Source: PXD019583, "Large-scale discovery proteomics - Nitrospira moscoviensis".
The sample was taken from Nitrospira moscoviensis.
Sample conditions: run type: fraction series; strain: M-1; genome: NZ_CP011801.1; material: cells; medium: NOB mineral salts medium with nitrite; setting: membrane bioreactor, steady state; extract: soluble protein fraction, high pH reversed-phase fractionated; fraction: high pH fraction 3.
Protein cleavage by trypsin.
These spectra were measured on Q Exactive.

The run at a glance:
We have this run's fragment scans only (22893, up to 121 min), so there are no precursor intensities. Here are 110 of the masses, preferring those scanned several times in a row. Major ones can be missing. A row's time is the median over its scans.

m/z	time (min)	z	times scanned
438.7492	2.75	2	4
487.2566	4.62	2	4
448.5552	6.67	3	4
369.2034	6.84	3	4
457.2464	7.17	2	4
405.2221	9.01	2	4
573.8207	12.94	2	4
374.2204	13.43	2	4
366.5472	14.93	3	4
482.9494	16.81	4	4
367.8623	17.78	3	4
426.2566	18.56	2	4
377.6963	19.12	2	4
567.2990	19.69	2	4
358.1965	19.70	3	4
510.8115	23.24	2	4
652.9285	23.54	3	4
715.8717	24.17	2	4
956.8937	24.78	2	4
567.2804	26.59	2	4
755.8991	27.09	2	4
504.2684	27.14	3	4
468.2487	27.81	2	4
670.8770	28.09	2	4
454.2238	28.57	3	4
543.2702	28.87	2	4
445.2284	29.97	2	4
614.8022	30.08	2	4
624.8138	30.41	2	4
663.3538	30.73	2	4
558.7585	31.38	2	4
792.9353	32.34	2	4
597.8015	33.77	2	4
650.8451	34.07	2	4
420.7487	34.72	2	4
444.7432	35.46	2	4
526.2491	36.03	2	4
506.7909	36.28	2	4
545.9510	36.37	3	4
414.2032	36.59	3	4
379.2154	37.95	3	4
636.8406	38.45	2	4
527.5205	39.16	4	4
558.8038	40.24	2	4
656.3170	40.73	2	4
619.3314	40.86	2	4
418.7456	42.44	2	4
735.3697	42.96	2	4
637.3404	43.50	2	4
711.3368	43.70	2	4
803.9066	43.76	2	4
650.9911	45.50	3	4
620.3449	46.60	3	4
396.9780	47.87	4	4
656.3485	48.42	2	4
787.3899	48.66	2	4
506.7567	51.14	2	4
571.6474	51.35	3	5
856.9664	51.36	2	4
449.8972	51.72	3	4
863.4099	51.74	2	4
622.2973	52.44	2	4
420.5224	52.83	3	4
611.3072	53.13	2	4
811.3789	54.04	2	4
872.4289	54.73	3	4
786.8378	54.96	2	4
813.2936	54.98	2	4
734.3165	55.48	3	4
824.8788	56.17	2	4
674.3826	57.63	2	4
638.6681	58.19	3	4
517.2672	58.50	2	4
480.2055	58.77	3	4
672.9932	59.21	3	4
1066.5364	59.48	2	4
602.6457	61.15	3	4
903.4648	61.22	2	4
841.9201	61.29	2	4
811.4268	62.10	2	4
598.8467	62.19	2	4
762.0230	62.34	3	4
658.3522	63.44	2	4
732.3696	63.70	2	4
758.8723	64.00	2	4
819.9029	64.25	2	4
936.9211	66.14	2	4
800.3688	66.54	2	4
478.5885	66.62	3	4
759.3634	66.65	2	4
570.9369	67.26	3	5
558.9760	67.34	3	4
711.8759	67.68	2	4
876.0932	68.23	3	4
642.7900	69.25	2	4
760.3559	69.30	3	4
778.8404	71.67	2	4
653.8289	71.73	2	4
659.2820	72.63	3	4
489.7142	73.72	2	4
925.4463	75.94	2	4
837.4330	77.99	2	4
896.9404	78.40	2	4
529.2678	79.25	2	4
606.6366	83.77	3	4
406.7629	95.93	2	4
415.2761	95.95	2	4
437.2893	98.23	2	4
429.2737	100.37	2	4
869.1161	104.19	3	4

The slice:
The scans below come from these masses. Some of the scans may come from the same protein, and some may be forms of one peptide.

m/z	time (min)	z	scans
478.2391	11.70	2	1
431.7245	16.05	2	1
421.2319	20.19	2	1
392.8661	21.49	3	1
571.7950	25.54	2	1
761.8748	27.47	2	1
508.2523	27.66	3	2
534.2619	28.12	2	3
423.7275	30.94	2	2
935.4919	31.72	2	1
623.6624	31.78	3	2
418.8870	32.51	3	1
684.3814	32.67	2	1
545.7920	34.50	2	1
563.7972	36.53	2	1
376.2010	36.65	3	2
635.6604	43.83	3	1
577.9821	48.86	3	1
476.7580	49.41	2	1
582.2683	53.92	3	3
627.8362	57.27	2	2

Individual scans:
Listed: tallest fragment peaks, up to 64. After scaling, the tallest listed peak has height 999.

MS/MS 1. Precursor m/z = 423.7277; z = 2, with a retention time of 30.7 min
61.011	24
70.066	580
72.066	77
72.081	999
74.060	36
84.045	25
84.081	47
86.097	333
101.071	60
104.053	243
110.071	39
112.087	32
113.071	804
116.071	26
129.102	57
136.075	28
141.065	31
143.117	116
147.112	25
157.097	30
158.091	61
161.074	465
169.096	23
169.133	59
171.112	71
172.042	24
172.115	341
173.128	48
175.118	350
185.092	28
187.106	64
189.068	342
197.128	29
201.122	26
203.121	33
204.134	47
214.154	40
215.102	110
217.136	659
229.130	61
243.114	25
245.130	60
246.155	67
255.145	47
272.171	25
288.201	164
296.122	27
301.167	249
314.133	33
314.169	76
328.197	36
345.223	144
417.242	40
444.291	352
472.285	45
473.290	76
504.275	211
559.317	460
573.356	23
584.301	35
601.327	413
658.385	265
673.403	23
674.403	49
Annotation:
72.081  immonium V
104.053  immonium M
112.087  immonium R-NH3
143.117  int. VA-CO
158.091  y1-NH3
161.074  a2
171.112  int. VA
175.118  y1
187.106  int. VD-CO
189.068  b2
215.102  int. VD
229.130  y2-NH3
246.155  y2
314.169  int. VDV
328.197  y3-NH3
345.223  y3
444.291  y4
559.317  y5
658.385  y6
Ranking:
1) GMVDVVAR 0.99
From: Cytochrome c-type biogenesis protein H Ig-like domain-containing protein (NITMOv2_1744, A0A0K2GBB5)

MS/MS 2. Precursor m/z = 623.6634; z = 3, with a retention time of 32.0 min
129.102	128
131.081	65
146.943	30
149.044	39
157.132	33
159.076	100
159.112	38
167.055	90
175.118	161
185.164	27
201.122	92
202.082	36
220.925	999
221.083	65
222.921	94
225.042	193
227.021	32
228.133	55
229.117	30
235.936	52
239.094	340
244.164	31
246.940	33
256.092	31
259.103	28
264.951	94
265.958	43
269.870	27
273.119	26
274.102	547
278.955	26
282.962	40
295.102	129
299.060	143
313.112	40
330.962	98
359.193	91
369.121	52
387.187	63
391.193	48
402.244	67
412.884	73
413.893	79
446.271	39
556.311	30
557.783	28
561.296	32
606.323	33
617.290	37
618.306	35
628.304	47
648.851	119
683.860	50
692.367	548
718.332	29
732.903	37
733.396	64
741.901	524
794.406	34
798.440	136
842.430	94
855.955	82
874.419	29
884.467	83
Annotation:
131.081  a2
159.076  b2
175.118  y1
201.122  int. DI-CO
229.117  int. DI
256.092  b3-H2O
273.119  int. SGQ
274.102  b3
359.193  a4
387.187  b4
391.193  y3
556.311  y9²⁺
648.851  y11²⁺
683.860  y12-NH3²⁺
692.367  y12²⁺
732.903  y13-H2O²⁺
741.901  y13²⁺
798.440  y14²⁺
842.430  y7
855.955  y15²⁺
884.467  y16²⁺
Ranking:
1) TGDIVSGQIRPPKESER 0.99
From: Transcription termination factor Rho (rho, A0A0K2G8R5)

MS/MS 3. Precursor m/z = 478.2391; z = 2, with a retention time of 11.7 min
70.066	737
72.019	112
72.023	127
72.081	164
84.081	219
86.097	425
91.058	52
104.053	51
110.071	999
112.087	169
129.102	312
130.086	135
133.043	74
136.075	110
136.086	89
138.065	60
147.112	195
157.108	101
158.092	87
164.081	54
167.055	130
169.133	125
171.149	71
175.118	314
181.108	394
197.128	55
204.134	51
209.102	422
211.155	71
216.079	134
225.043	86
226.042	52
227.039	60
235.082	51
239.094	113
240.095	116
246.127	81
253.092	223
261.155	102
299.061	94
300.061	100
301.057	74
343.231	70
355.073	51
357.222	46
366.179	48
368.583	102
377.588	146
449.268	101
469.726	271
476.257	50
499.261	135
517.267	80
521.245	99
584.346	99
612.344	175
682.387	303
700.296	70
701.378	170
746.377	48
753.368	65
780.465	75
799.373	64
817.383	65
Annotation: -
Ranking: not identified

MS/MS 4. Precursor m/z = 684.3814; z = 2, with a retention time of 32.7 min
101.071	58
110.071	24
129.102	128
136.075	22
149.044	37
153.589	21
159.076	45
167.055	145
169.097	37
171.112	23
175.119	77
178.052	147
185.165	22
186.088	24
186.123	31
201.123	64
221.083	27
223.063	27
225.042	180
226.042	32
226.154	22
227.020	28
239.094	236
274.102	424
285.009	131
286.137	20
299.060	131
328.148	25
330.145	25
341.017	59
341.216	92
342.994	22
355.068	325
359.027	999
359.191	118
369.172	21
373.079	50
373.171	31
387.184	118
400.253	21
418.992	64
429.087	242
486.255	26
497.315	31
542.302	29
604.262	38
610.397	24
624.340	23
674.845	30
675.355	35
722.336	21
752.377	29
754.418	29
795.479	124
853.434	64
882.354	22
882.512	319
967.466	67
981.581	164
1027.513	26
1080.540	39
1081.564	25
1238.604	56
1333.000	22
Compared with scan 2, the neutral mass is about 501.22 Da lighter. The peaks in common include that scan's b2, b3 and b4. Shifted by that mass: scan 2's y7 to 341.216 (y3 here).
Annotation:
101.071  immonium Q
129.102  y1-H2O
159.076  b2
226.154  y2-H2O
274.102  b3
286.137  int. GDI
341.216  y3
359.191  a4
369.172  b4-H2O
387.184  b4
486.255  b5
497.315  y4
610.397  y5
795.479  y7
853.434  b9-H2O
882.512  y8
981.581  y9
Ranking:
1) TGDIVSGQIRPPK 0.99
From: Transcription termination factor Rho (rho, A0A0K2G8R5)

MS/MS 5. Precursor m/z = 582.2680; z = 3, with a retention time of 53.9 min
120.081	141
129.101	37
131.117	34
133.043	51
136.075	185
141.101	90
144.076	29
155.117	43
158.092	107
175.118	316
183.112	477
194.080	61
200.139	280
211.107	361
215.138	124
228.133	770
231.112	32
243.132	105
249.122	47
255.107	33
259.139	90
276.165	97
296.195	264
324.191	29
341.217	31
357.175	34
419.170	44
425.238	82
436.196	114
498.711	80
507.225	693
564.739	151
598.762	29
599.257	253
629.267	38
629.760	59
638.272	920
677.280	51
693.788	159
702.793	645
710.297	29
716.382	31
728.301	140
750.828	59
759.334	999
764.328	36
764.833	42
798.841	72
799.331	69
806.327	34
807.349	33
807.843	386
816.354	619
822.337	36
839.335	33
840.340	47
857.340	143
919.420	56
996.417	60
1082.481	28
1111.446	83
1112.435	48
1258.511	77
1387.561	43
Annotation:
120.081  immonium F
133.043  immonium C(cam)
136.075  immonium Y
158.092  y1-NH3
175.118  y1
200.139  a2
211.107  b2-NH3
215.138  int. LE-CO
228.133  b2
243.132  int. LE
259.139  y2-NH3
276.165  y2
324.191  b3-NH3
341.217  b3
357.175  int. NLE
419.170  y3-NH3
436.196  y3
498.711  y7-NH3²⁺
507.225  y7²⁺
564.739  y8²⁺
599.257  y4
629.267  y9-H2O²⁺
629.760  y9-NH3²⁺
638.272  y9²⁺
693.788  y10-H2O²⁺
702.793  y10²⁺
728.301  y5
750.828  y11-NH3²⁺
759.334  y11²⁺
807.349  y12-H2O²⁺
807.843  y12-NH3²⁺
816.354  y12²⁺
839.335  y6-H2O
857.340  y6
996.417  y7-NH3
1111.446  y8-NH3
1258.511  y9-NH3
1387.561  y10-NH3
Ranking:
1) LNLEFDREEYC(cam)TR 0.99
From: Transcription termination factor Rho (rho, A0A0K2G8R5)

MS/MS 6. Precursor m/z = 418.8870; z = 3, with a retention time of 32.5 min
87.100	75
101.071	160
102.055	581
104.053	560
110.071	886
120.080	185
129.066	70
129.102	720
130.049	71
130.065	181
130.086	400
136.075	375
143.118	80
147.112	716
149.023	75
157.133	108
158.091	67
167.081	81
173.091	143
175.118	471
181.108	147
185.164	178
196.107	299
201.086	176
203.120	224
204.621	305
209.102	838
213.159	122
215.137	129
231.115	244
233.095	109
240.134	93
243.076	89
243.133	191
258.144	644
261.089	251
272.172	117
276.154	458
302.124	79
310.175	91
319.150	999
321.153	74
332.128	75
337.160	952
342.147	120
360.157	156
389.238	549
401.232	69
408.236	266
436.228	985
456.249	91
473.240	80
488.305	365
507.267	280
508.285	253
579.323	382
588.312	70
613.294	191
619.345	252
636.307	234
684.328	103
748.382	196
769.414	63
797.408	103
Annotation:
101.071  immonium Q
102.055  immonium E
104.053  immonium M
110.071  immonium H
129.102  y1-H2O
130.086  y1-NH3
147.112  y1
173.091  int. AE-CO
181.108  a2
185.164  int. VL-CO
201.086  int. AE
203.120  int. MV-CO
209.102  b2
213.159  int. VL
215.137  int. LE-CO
231.115  int. MV
233.095  int. EM-CO
243.076  int. EM-H2O
243.133  int. LE
258.144  y2-H2O
261.089  int. EM
276.154  y2
310.175  y5²⁺
319.150  b3-H2O
332.128  int. AEM
337.160  b3
342.147  int. EMV-H2O
360.157  int. EMV
389.238  y3
408.236  a4
436.228  b4
473.240  int. EMVL
488.305  y4
507.267  b5
619.345  y5
636.307  b6
748.382  y6
Ranking:
1) HAQVAEMVLEK 0.99
From: Transcription termination factor Rho (rho, A0A0K2G8R5)

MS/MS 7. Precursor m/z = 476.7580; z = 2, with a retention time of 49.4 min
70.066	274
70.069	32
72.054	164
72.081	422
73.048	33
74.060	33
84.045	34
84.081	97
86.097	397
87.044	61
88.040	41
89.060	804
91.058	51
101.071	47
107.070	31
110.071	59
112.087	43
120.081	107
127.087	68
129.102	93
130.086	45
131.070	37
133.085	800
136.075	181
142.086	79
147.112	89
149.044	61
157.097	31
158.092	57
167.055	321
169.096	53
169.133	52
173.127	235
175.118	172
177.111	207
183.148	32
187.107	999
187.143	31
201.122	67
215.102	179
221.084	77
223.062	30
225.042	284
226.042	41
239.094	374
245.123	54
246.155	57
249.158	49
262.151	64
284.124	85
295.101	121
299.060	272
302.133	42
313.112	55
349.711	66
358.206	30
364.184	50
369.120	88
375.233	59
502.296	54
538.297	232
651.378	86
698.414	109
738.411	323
Annotation:
72.081  immonium V
86.097  immonium L/I
88.040  a1
112.087  immonium R-NH3
136.075  immonium Y
158.092  y1-NH3
175.118  y1
187.107  a2
215.102  b2
245.123  y2-NH3
262.151  y2
284.124  b3-H2O
302.133  b3
358.206  y3-NH3
364.184  int. SLY
375.233  y3
538.297  y4
651.378  y5
738.411  y6
Ranking:
1) DVSLYLSR 0.99
From: Putative dioxygenase (NITMOv2_0063, A0A0K2G6F0)

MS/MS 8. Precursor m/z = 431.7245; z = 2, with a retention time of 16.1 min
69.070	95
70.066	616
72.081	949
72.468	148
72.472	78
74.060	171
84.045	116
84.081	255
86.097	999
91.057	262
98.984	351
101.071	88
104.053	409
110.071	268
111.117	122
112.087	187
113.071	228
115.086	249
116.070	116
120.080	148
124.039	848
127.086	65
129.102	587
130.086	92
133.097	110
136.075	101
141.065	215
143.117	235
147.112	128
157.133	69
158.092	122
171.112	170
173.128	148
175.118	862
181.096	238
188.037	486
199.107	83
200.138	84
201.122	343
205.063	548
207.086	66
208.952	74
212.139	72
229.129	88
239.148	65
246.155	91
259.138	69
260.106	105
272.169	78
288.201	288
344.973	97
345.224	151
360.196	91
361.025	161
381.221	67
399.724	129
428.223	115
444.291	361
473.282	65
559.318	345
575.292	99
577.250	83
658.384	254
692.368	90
Compared with scan 1, this peptide measures about 15.99 Da heavier. Recurring here: scan 1's y1, y2, y3, y4, y5 and y6. Shifted by that mass: scan 1's b2 to 205.063.
Annotation:
72.081  immonium V
104.053  immonium M
112.087  immonium R-NH3
141.065  b2-CH4SO
158.092  y1-NH3
175.118  y1
205.063  b2
229.129  y2-NH3
246.155  y2
345.224  y3
399.724  precursor-CH4SO²⁺
444.291  y4
559.318  y5
658.384  y6
Ranking:
1) GM(ox)VDVVAR 0.99
From: Cytochrome c-type biogenesis protein H Ig-like domain-containing protein (NITMOv2_1744, A0A0K2GBB5)

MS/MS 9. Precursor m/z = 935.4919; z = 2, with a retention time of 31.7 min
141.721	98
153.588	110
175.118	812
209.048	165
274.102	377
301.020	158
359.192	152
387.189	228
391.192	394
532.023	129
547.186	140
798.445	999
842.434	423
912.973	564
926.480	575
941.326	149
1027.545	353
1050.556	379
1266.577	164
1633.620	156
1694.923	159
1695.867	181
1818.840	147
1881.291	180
Annotation:
175.118  y1
274.102  b3
359.192  a4
387.189  b4
391.192  y3
798.445  y14²⁺
842.434  y7
926.480  precursor-NH3²⁺
1027.545  b10
Ranking:
1) TGDIVSGQIRPPKESER picked at isotope +1 0.90
From: Transcription termination factor Rho (rho, A0A0K2G8R5)

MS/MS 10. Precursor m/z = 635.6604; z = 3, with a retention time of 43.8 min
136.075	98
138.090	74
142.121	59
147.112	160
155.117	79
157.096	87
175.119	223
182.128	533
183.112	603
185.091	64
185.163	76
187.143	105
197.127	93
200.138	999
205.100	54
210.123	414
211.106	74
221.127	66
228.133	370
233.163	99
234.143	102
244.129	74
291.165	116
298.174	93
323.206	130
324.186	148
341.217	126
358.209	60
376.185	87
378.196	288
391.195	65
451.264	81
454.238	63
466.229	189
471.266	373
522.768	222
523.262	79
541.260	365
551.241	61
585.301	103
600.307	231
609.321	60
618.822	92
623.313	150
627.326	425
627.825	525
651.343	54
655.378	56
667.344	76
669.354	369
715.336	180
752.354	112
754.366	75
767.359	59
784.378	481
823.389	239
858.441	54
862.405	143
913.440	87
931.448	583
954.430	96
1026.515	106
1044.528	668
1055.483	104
Annotation:
175.119  y1
200.138  a2
210.123  b2-H2O
211.106  b2-NH3
228.133  b2
454.238  y4-NH3
471.266  y4
600.307  y5
655.378  b6
715.336  y6
862.405  y7
Ranking:
1) QVKAEVISSTFDEPAQR 0.90
From: Transcription termination factor Rho (rho, A0A0K2G8R5)
Likely also present: LTTMAEGDIYR [z=2] - y3 451.264, y5 623.313, y6 752.354, y7 823.389, y8 954.430, y9 1055.483

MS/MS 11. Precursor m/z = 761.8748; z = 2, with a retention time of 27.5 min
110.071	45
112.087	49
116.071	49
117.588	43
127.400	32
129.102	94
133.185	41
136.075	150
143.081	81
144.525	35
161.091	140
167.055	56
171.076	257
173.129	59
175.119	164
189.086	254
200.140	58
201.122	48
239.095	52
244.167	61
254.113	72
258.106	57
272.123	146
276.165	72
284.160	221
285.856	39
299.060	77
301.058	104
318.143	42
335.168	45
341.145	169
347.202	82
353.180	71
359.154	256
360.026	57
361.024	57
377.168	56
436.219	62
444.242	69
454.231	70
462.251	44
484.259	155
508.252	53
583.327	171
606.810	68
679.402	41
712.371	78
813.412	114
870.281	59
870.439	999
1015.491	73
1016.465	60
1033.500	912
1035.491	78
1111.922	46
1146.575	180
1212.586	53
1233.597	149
Annotation:
110.071  immonium H
112.087  immonium R-NH3
136.075  immonium Y
161.091  a2
171.076  b2-H2O
173.129  int. SL-CO
175.119  y1
189.086  b2
201.122  int. SL
272.123  b3-H2O
276.165  y2
347.202  y3
359.154  b4-H2O
377.168  b4
484.259  y4
508.252  y9-H2O²⁺
583.327  y5
712.371  y6
813.412  y7
870.439  y8
1015.491  y9-H2O
1016.465  y9-NH3
1033.500  y9
1146.575  y10
Ranking:
1) TSTSLYGTEVHATR 0.99
From: CRISPR-associated protein Cas7/Cst2/DevR (devR, A0A0K2GBH8)

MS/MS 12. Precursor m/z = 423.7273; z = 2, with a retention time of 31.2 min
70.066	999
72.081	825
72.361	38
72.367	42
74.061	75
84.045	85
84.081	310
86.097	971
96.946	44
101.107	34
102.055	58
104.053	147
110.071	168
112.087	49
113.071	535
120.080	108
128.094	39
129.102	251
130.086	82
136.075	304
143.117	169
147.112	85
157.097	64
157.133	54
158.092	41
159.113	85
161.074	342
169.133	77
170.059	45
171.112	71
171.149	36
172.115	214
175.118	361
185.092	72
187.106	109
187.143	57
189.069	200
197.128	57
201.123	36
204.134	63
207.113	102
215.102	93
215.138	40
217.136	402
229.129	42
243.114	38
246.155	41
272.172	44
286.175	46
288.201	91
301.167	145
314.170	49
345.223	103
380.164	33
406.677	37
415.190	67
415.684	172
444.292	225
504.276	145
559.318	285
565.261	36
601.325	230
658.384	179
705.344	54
Same precursor as scan 1 and at about the same time. Recurring here: scan 1's b2, y1, y2, y3, y4, y5 and y6.
Annotation:
72.081  immonium V
104.053  immonium M
112.087  immonium R-NH3
158.092  y1-NH3
161.074  a2
175.118  y1
189.069  b2
229.129  y2-NH3
246.155  y2
314.170  int. VDV
345.223  y3
444.292  y4
559.318  y5
658.384  y6
Ranking:
1) GMVDVVAR 0.99
From: Cytochrome c-type biogenesis protein H Ig-like domain-containing protein (NITMOv2_1744, A0A0K2GBB5)

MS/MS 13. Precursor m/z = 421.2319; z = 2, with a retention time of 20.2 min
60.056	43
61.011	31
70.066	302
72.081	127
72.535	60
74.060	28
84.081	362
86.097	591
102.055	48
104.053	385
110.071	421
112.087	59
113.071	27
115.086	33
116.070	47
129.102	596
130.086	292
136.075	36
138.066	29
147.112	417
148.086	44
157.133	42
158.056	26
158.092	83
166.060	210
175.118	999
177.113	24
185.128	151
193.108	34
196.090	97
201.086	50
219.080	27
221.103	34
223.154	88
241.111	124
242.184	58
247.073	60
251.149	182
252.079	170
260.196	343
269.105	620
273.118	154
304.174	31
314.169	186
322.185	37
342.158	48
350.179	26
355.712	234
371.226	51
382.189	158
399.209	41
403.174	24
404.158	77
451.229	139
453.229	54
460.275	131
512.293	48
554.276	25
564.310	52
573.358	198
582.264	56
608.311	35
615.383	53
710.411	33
Annotation:
84.081  immonium K-NH3
86.097  immonium L/I
102.055  immonium E
104.053  immonium M
110.071  immonium H
129.102  y1-H2O
130.086  y1-NH3
147.112  y1
157.133  int. LA-CO
185.128  int. LA
201.086  int. AE
223.154  int. HL-CO
241.111  a2
242.184  y2-H2O
251.149  int. HL
260.196  y2
269.105  b2
314.169  int. LAE
322.185  int. HLA
355.712  y6²⁺
371.226  y3-H2O
382.189  b3
451.229  int. HLAE
453.229  b4
460.275  y4
554.276  a5
573.358  y5
582.264  b5
710.411  y6
Ranking:
1) MHLAELK 0.99
From: Transcription termination factor Rho (rho, A0A0K2G8R5)

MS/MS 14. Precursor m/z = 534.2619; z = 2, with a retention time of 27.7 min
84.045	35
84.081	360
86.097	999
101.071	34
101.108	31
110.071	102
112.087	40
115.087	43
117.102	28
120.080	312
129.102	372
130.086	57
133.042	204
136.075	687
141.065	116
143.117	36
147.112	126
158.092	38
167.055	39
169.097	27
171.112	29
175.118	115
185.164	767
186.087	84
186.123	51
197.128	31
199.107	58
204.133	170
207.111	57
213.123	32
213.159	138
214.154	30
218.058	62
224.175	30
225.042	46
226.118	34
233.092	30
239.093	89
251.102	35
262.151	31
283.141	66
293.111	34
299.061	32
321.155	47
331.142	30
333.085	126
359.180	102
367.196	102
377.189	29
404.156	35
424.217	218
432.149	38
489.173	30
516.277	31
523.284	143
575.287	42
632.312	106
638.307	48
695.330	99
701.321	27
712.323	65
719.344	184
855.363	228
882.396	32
Annotation:
84.081  immonium K-NH3
86.097  immonium L/I
101.108  immonium K
129.102  y1-H2O
130.086  y1-NH3
133.042  immonium C(cam)
136.075  immonium Y
147.112  y1
185.164  a2
186.123  y2-H2O
204.133  y2
213.159  b2
218.058  int. C(cam)G
333.085  int. C(cam)GD
367.196  y3
424.217  y4
432.149  int. VC(cam)GD
523.284  y5
638.307  y6
695.330  y7
701.321  b7
855.363  y8
Ranking:
1) LVC(cam)GDVGYGK 0.99
From: Transcription-repair-coupling factor (mfd, A0A0K2GJ73)

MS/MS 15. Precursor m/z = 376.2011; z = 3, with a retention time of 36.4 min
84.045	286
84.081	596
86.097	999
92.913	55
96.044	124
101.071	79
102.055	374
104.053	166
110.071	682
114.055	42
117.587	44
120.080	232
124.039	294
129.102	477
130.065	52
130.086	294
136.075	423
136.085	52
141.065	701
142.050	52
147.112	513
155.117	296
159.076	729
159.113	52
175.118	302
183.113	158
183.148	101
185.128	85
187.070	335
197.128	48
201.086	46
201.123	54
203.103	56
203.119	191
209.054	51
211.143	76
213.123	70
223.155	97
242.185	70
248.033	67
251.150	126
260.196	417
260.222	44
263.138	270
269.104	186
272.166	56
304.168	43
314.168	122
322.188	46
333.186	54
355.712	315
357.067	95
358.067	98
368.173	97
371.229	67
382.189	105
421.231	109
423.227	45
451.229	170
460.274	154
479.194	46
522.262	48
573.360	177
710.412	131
Compared with scan 13, the neutral mass is about 285.13 Da heavier. Shared peaks include scan 13's y1, y2, y4, y5, y6 and y6²⁺.
Annotation:
84.045  immonium E-H2O
84.081  immonium K-NH3
86.097  immonium L/I
102.055  immonium E
104.053  immonium M
110.071  immonium H
129.102  y1-H2O
130.086  y1-NH3
147.112  y1
159.076  a2
185.128  int. LA
187.070  b2
201.086  int. AE
223.155  int. HL-CO
242.185  y2-H2O
251.150  int. HL
260.196  y2
269.104  int. MH
314.168  int. LAE
322.188  int. HLA
355.712  y6²⁺
368.173  int. VMH
371.229  y3-H2O
382.189  int. MHL
421.231  y7²⁺
451.229  int. HLAE
460.274  y4
573.360  y5
710.412  y6
Ranking:
1) GEVMHLAELK 0.99
From: Transcription termination factor Rho (rho, A0A0K2G8R5)

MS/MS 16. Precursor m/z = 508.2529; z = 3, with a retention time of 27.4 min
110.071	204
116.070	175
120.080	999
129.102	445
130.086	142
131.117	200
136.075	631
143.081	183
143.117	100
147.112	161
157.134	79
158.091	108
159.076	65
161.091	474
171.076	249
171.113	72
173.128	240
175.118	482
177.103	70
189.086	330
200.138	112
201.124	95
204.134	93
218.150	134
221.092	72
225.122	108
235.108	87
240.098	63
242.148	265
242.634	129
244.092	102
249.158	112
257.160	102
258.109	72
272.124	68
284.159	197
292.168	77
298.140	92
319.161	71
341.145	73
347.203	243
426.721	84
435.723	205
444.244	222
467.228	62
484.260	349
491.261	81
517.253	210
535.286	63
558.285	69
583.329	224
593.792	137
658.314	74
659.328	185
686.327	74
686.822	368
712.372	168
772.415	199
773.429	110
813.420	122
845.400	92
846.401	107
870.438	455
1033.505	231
Same neutral mass as scan 11, at another charge and at about the same time. Shared peaks include scan 11's y1, y3, y4, y5, y6, y7, y8 and y9.
Annotation:
110.071  immonium H
136.075  immonium Y
158.091  y1-NH3
159.076  int. GT
161.091  a2
171.076  b2-H2O
173.128  int. SL-CO
175.118  y1
189.086  b2
201.124  int. SL
221.092  int. YG
242.634  y4²⁺
272.124  b3-H2O
292.168  y5²⁺
347.203  y3
426.721  y8-H2O²⁺
435.723  y8²⁺
484.260  y4
517.253  y9²⁺
583.329  y5
659.328  y12-NH3²⁺
712.372  y6
813.420  y7
870.438  y8
1033.505  y9
Ranking:
1) TSTSLYGTEVHATR 0.99
From: CRISPR-associated protein Cas7/Cst2/DevR (devR, A0A0K2GBH8)

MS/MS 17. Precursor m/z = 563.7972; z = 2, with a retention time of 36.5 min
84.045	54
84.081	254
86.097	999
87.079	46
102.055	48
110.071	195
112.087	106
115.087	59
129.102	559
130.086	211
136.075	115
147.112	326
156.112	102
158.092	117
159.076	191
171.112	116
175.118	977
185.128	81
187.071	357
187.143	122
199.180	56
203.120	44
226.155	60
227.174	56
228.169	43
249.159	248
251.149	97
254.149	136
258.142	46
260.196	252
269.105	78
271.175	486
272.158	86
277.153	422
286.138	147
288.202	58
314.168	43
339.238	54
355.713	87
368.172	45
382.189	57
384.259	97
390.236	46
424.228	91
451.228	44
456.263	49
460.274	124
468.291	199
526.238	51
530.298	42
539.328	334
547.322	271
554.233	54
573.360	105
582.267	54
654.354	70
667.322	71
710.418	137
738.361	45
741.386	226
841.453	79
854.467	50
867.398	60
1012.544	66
Same neutral mass as scan 15, at another charge and at about the same time. The peaks in common include scan 15's b2, y1, y2, y4, y5, y6 and y6²⁺.
Annotation:
84.045  immonium E-H2O
84.081  immonium K-NH3
86.097  immonium L/I
102.055  immonium E
110.071  immonium H
129.102  y1-H2O
130.086  y1-NH3
147.112  y1
159.076  a2
187.071  b2
258.142  a3
260.196  y2
286.138  b3
314.168  int. LAE
355.713  y6²⁺
368.172  int. VMH
382.189  int. MHL
451.228  int. HLAE
460.274  y4
554.233  b5
573.360  y5
667.322  b6
710.418  y6
738.361  b7
841.453  y7
867.398  b8
Ranking:
1) GEVMHLAELK 0.99
From: Transcription termination factor Rho (rho, A0A0K2G8R5)
Likely also present: IGTLSDAPPVR [z=2] - b2 171.112, y1 175.118, b3 272.158, y4 468.291, y5 539.328, y6 654.354, y7 741.386, y8 854.467, y10 1012.544

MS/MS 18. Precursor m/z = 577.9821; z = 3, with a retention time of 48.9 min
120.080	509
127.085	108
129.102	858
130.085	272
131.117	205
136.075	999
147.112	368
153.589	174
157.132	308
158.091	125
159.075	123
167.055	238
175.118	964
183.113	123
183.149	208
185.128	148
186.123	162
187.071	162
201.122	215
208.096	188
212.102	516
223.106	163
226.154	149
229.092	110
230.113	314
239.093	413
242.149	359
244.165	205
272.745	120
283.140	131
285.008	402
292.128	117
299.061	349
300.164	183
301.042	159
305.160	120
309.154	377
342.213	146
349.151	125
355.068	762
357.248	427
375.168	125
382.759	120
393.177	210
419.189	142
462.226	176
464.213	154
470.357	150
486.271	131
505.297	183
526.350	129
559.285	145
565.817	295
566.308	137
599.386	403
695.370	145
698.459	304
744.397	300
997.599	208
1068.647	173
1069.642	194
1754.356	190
Annotation: -
Ranking: unidentified

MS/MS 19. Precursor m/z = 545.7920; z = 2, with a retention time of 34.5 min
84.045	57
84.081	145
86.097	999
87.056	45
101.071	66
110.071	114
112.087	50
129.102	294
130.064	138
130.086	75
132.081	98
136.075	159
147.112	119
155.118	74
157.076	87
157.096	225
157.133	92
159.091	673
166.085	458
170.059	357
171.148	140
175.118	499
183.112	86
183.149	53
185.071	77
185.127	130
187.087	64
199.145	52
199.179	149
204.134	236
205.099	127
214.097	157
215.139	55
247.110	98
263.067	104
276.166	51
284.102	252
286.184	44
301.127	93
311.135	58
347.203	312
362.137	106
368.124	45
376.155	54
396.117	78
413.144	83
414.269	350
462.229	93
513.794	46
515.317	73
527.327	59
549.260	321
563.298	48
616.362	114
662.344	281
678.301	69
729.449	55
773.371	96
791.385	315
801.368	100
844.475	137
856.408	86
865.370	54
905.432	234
Annotation:
84.081  immonium K-NH3
86.097  immonium L/I
129.102  y1-H2O
130.086  y1-NH3
147.112  y1
183.112  b2-CH4SO
204.134  y2
247.110  b2
362.137  b3
376.155  int. M(ox)DL
414.269  y4
513.794  precursor-CH4SO²⁺
515.317  y5
616.362  y6
729.449  y7
844.475  y8
Ranking:
1) VM(ox)DLTTPIGK 0.99
From: Transcription termination factor Rho (rho, A0A0K2G8R5)
Likely also present: WNELSDATR [z=2] - y1 175.118, y2 276.166, b2 301.127, y3 347.203, y4 462.229, y5 549.260, y6 662.344, y7 791.385, y8 905.432

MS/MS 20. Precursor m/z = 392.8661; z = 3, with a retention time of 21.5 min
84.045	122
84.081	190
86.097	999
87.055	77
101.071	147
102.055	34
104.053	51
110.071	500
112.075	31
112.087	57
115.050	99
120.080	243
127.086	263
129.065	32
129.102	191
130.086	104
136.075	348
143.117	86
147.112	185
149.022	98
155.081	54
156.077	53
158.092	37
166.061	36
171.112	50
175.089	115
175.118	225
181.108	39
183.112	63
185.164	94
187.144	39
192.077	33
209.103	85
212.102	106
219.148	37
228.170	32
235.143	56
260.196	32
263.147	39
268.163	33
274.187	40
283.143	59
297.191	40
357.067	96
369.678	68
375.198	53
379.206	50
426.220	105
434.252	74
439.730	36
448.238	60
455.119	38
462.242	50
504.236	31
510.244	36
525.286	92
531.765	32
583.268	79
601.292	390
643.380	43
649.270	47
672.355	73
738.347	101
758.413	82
Annotation:
84.045  immonium Q-NH3
87.055  a2
101.071  immonium Q
110.071  immonium H
112.087  immonium R-NH3
115.050  b2
120.080  immonium F
136.075  immonium Y
158.092  y1-NH3
175.118  y1
263.147  y4²⁺
426.220  y3
525.286  y4
672.355  y5
Ranking:
1) GGQVYFVHNR 0.99
From: Transcription-repair-coupling factor (mfd, A0A0K2GJ73)
Likely also present: LGGPLHPEAER [z=3] - b2 171.112, y3 375.198, y4 504.236, y5 601.292, y6 738.347

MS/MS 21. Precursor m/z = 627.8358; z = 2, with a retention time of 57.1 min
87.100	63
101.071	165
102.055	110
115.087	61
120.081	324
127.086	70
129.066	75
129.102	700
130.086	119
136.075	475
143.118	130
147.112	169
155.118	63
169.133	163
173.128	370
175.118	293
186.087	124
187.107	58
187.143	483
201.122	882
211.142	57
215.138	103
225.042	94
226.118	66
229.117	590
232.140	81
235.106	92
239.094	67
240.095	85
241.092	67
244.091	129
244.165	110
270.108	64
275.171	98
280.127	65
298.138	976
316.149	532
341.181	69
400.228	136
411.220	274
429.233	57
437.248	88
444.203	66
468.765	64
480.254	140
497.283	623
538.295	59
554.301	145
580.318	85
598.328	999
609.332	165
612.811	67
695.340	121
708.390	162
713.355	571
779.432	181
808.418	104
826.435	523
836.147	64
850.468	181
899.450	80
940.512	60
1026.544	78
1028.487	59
Annotation:
101.071  int. AG-CO
129.066  int. AG
175.118  y1
201.122  a2
226.118  int. PAG
229.117  b2
232.140  y2
298.138  b3-H2O
316.149  b3
400.228  y4
411.220  b4-H2O
429.233  b4
480.254  y5-NH3
497.283  y5
580.318  y6-H2O
598.328  y6
695.340  y7-H2O
713.355  y7
826.435  y8
1026.544  y10
Ranking:
1) DLSIIDTPPAGR 0.99
From: Transcription-repair-coupling factor (mfd, A0A0K2GJ73)

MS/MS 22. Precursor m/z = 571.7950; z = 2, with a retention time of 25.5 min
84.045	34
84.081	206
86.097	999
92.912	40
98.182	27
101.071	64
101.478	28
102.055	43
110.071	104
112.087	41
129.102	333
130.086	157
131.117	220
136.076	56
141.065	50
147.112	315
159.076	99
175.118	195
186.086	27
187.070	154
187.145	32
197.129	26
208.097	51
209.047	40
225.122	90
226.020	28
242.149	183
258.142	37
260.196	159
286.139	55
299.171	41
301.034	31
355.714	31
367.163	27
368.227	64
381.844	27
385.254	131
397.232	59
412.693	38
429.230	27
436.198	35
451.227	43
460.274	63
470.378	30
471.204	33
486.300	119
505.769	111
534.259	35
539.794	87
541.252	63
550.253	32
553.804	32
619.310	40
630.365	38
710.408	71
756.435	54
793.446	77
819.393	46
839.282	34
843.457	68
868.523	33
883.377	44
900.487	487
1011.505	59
Compared with scan 15, the neutral mass is about 15.99 Da heavier. Recurring here: scan 15's b2, y1, y2, y4 and y6²⁺. Moved by the same mass, divided by the ion's charge: that scan's y7²⁺ to 429.230.
Annotation:
84.045  immonium E-H2O
84.081  immonium K-NH3
86.097  immonium L/I
102.055  immonium E
110.071  immonium H
129.102  y1-H2O
130.086  y1-NH3
147.112  y1
159.076  a2
187.070  b2
258.142  a3
260.196  y2
286.139  b3
355.714  y6²⁺
397.232  y7-CH4SO²⁺
429.230  y7²⁺
451.227  int. HLAE
460.274  y4
539.794  precursor-CH4SO²⁺
819.393  b8-CH4SO
Ranking:
1) GEVM(ox)HLAELK 0.99
From: Transcription termination factor Rho (rho, A0A0K2G8R5)
Likely also present: IQGSGNVTPLR [z=2] - y1 175.118, b2 242.149, b3 299.171, y3 385.254, y4 486.300, y7 756.435, y9 900.487

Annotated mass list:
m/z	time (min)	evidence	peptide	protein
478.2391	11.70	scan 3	not assigned	-
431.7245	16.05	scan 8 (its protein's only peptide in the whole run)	GM(ox)VDVVAR	Cytochrome c-type biogenesis protein H Ig-like domain-containing protein (A0A0K2GBB5) (rests on one peptide)
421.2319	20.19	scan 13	MHLAELK	rho
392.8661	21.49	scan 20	GGQVYFVHNR	mfd
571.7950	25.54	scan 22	GEVM(ox)HLAELK	rho
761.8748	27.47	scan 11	TSTSLYGTEVHATR	devR
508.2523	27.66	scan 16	TSTSLYGTEVHATR	devR
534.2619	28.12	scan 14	LVC(cam)GDVGYGK	mfd
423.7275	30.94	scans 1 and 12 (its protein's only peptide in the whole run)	GMVDVVAR	Cytochrome c-type biogenesis protein H Ig-like domain-containing protein (A0A0K2GBB5) (rests on one peptide)
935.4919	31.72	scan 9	TGDIVSGQIRPPKESER picked at isotope +1	rho
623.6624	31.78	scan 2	TGDIVSGQIRPPKESER	rho
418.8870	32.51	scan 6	HAQVAEMVLEK	rho
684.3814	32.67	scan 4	TGDIVSGQIRPPK	rho
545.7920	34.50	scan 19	VM(ox)DLTTPIGK	rho
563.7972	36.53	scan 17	GEVMHLAELK	rho
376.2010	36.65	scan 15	GEVMHLAELK	rho
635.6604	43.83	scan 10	QVKAEVISSTFDEPAQR	rho
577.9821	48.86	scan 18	not assigned	-
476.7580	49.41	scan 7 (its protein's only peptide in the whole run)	DVSLYLSR	Putative dioxygenase (A0A0K2G6F0) (rests on one peptide)
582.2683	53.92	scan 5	LNLEFDREEYC(cam)TR	rho
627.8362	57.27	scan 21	DLSIIDTPPAGR	mfd

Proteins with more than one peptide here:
- Scans 2, 4, 5, 6, 9, 10, 13, 15, 17, 19 and 22: 8 peptides of Transcription termination factor Rho (rho, A0A0K2G8R5). These scans cover residues 6-15, 101-117, 153-175 and 227-254 of its 423 residues.
- Scans 14, 20 and 21: 3 peptides of Transcription-repair-coupling factor (mfd, A0A0K2GJ73). These scans cover residues 628-637, 775-786 and 812-821 of its 1155 residues.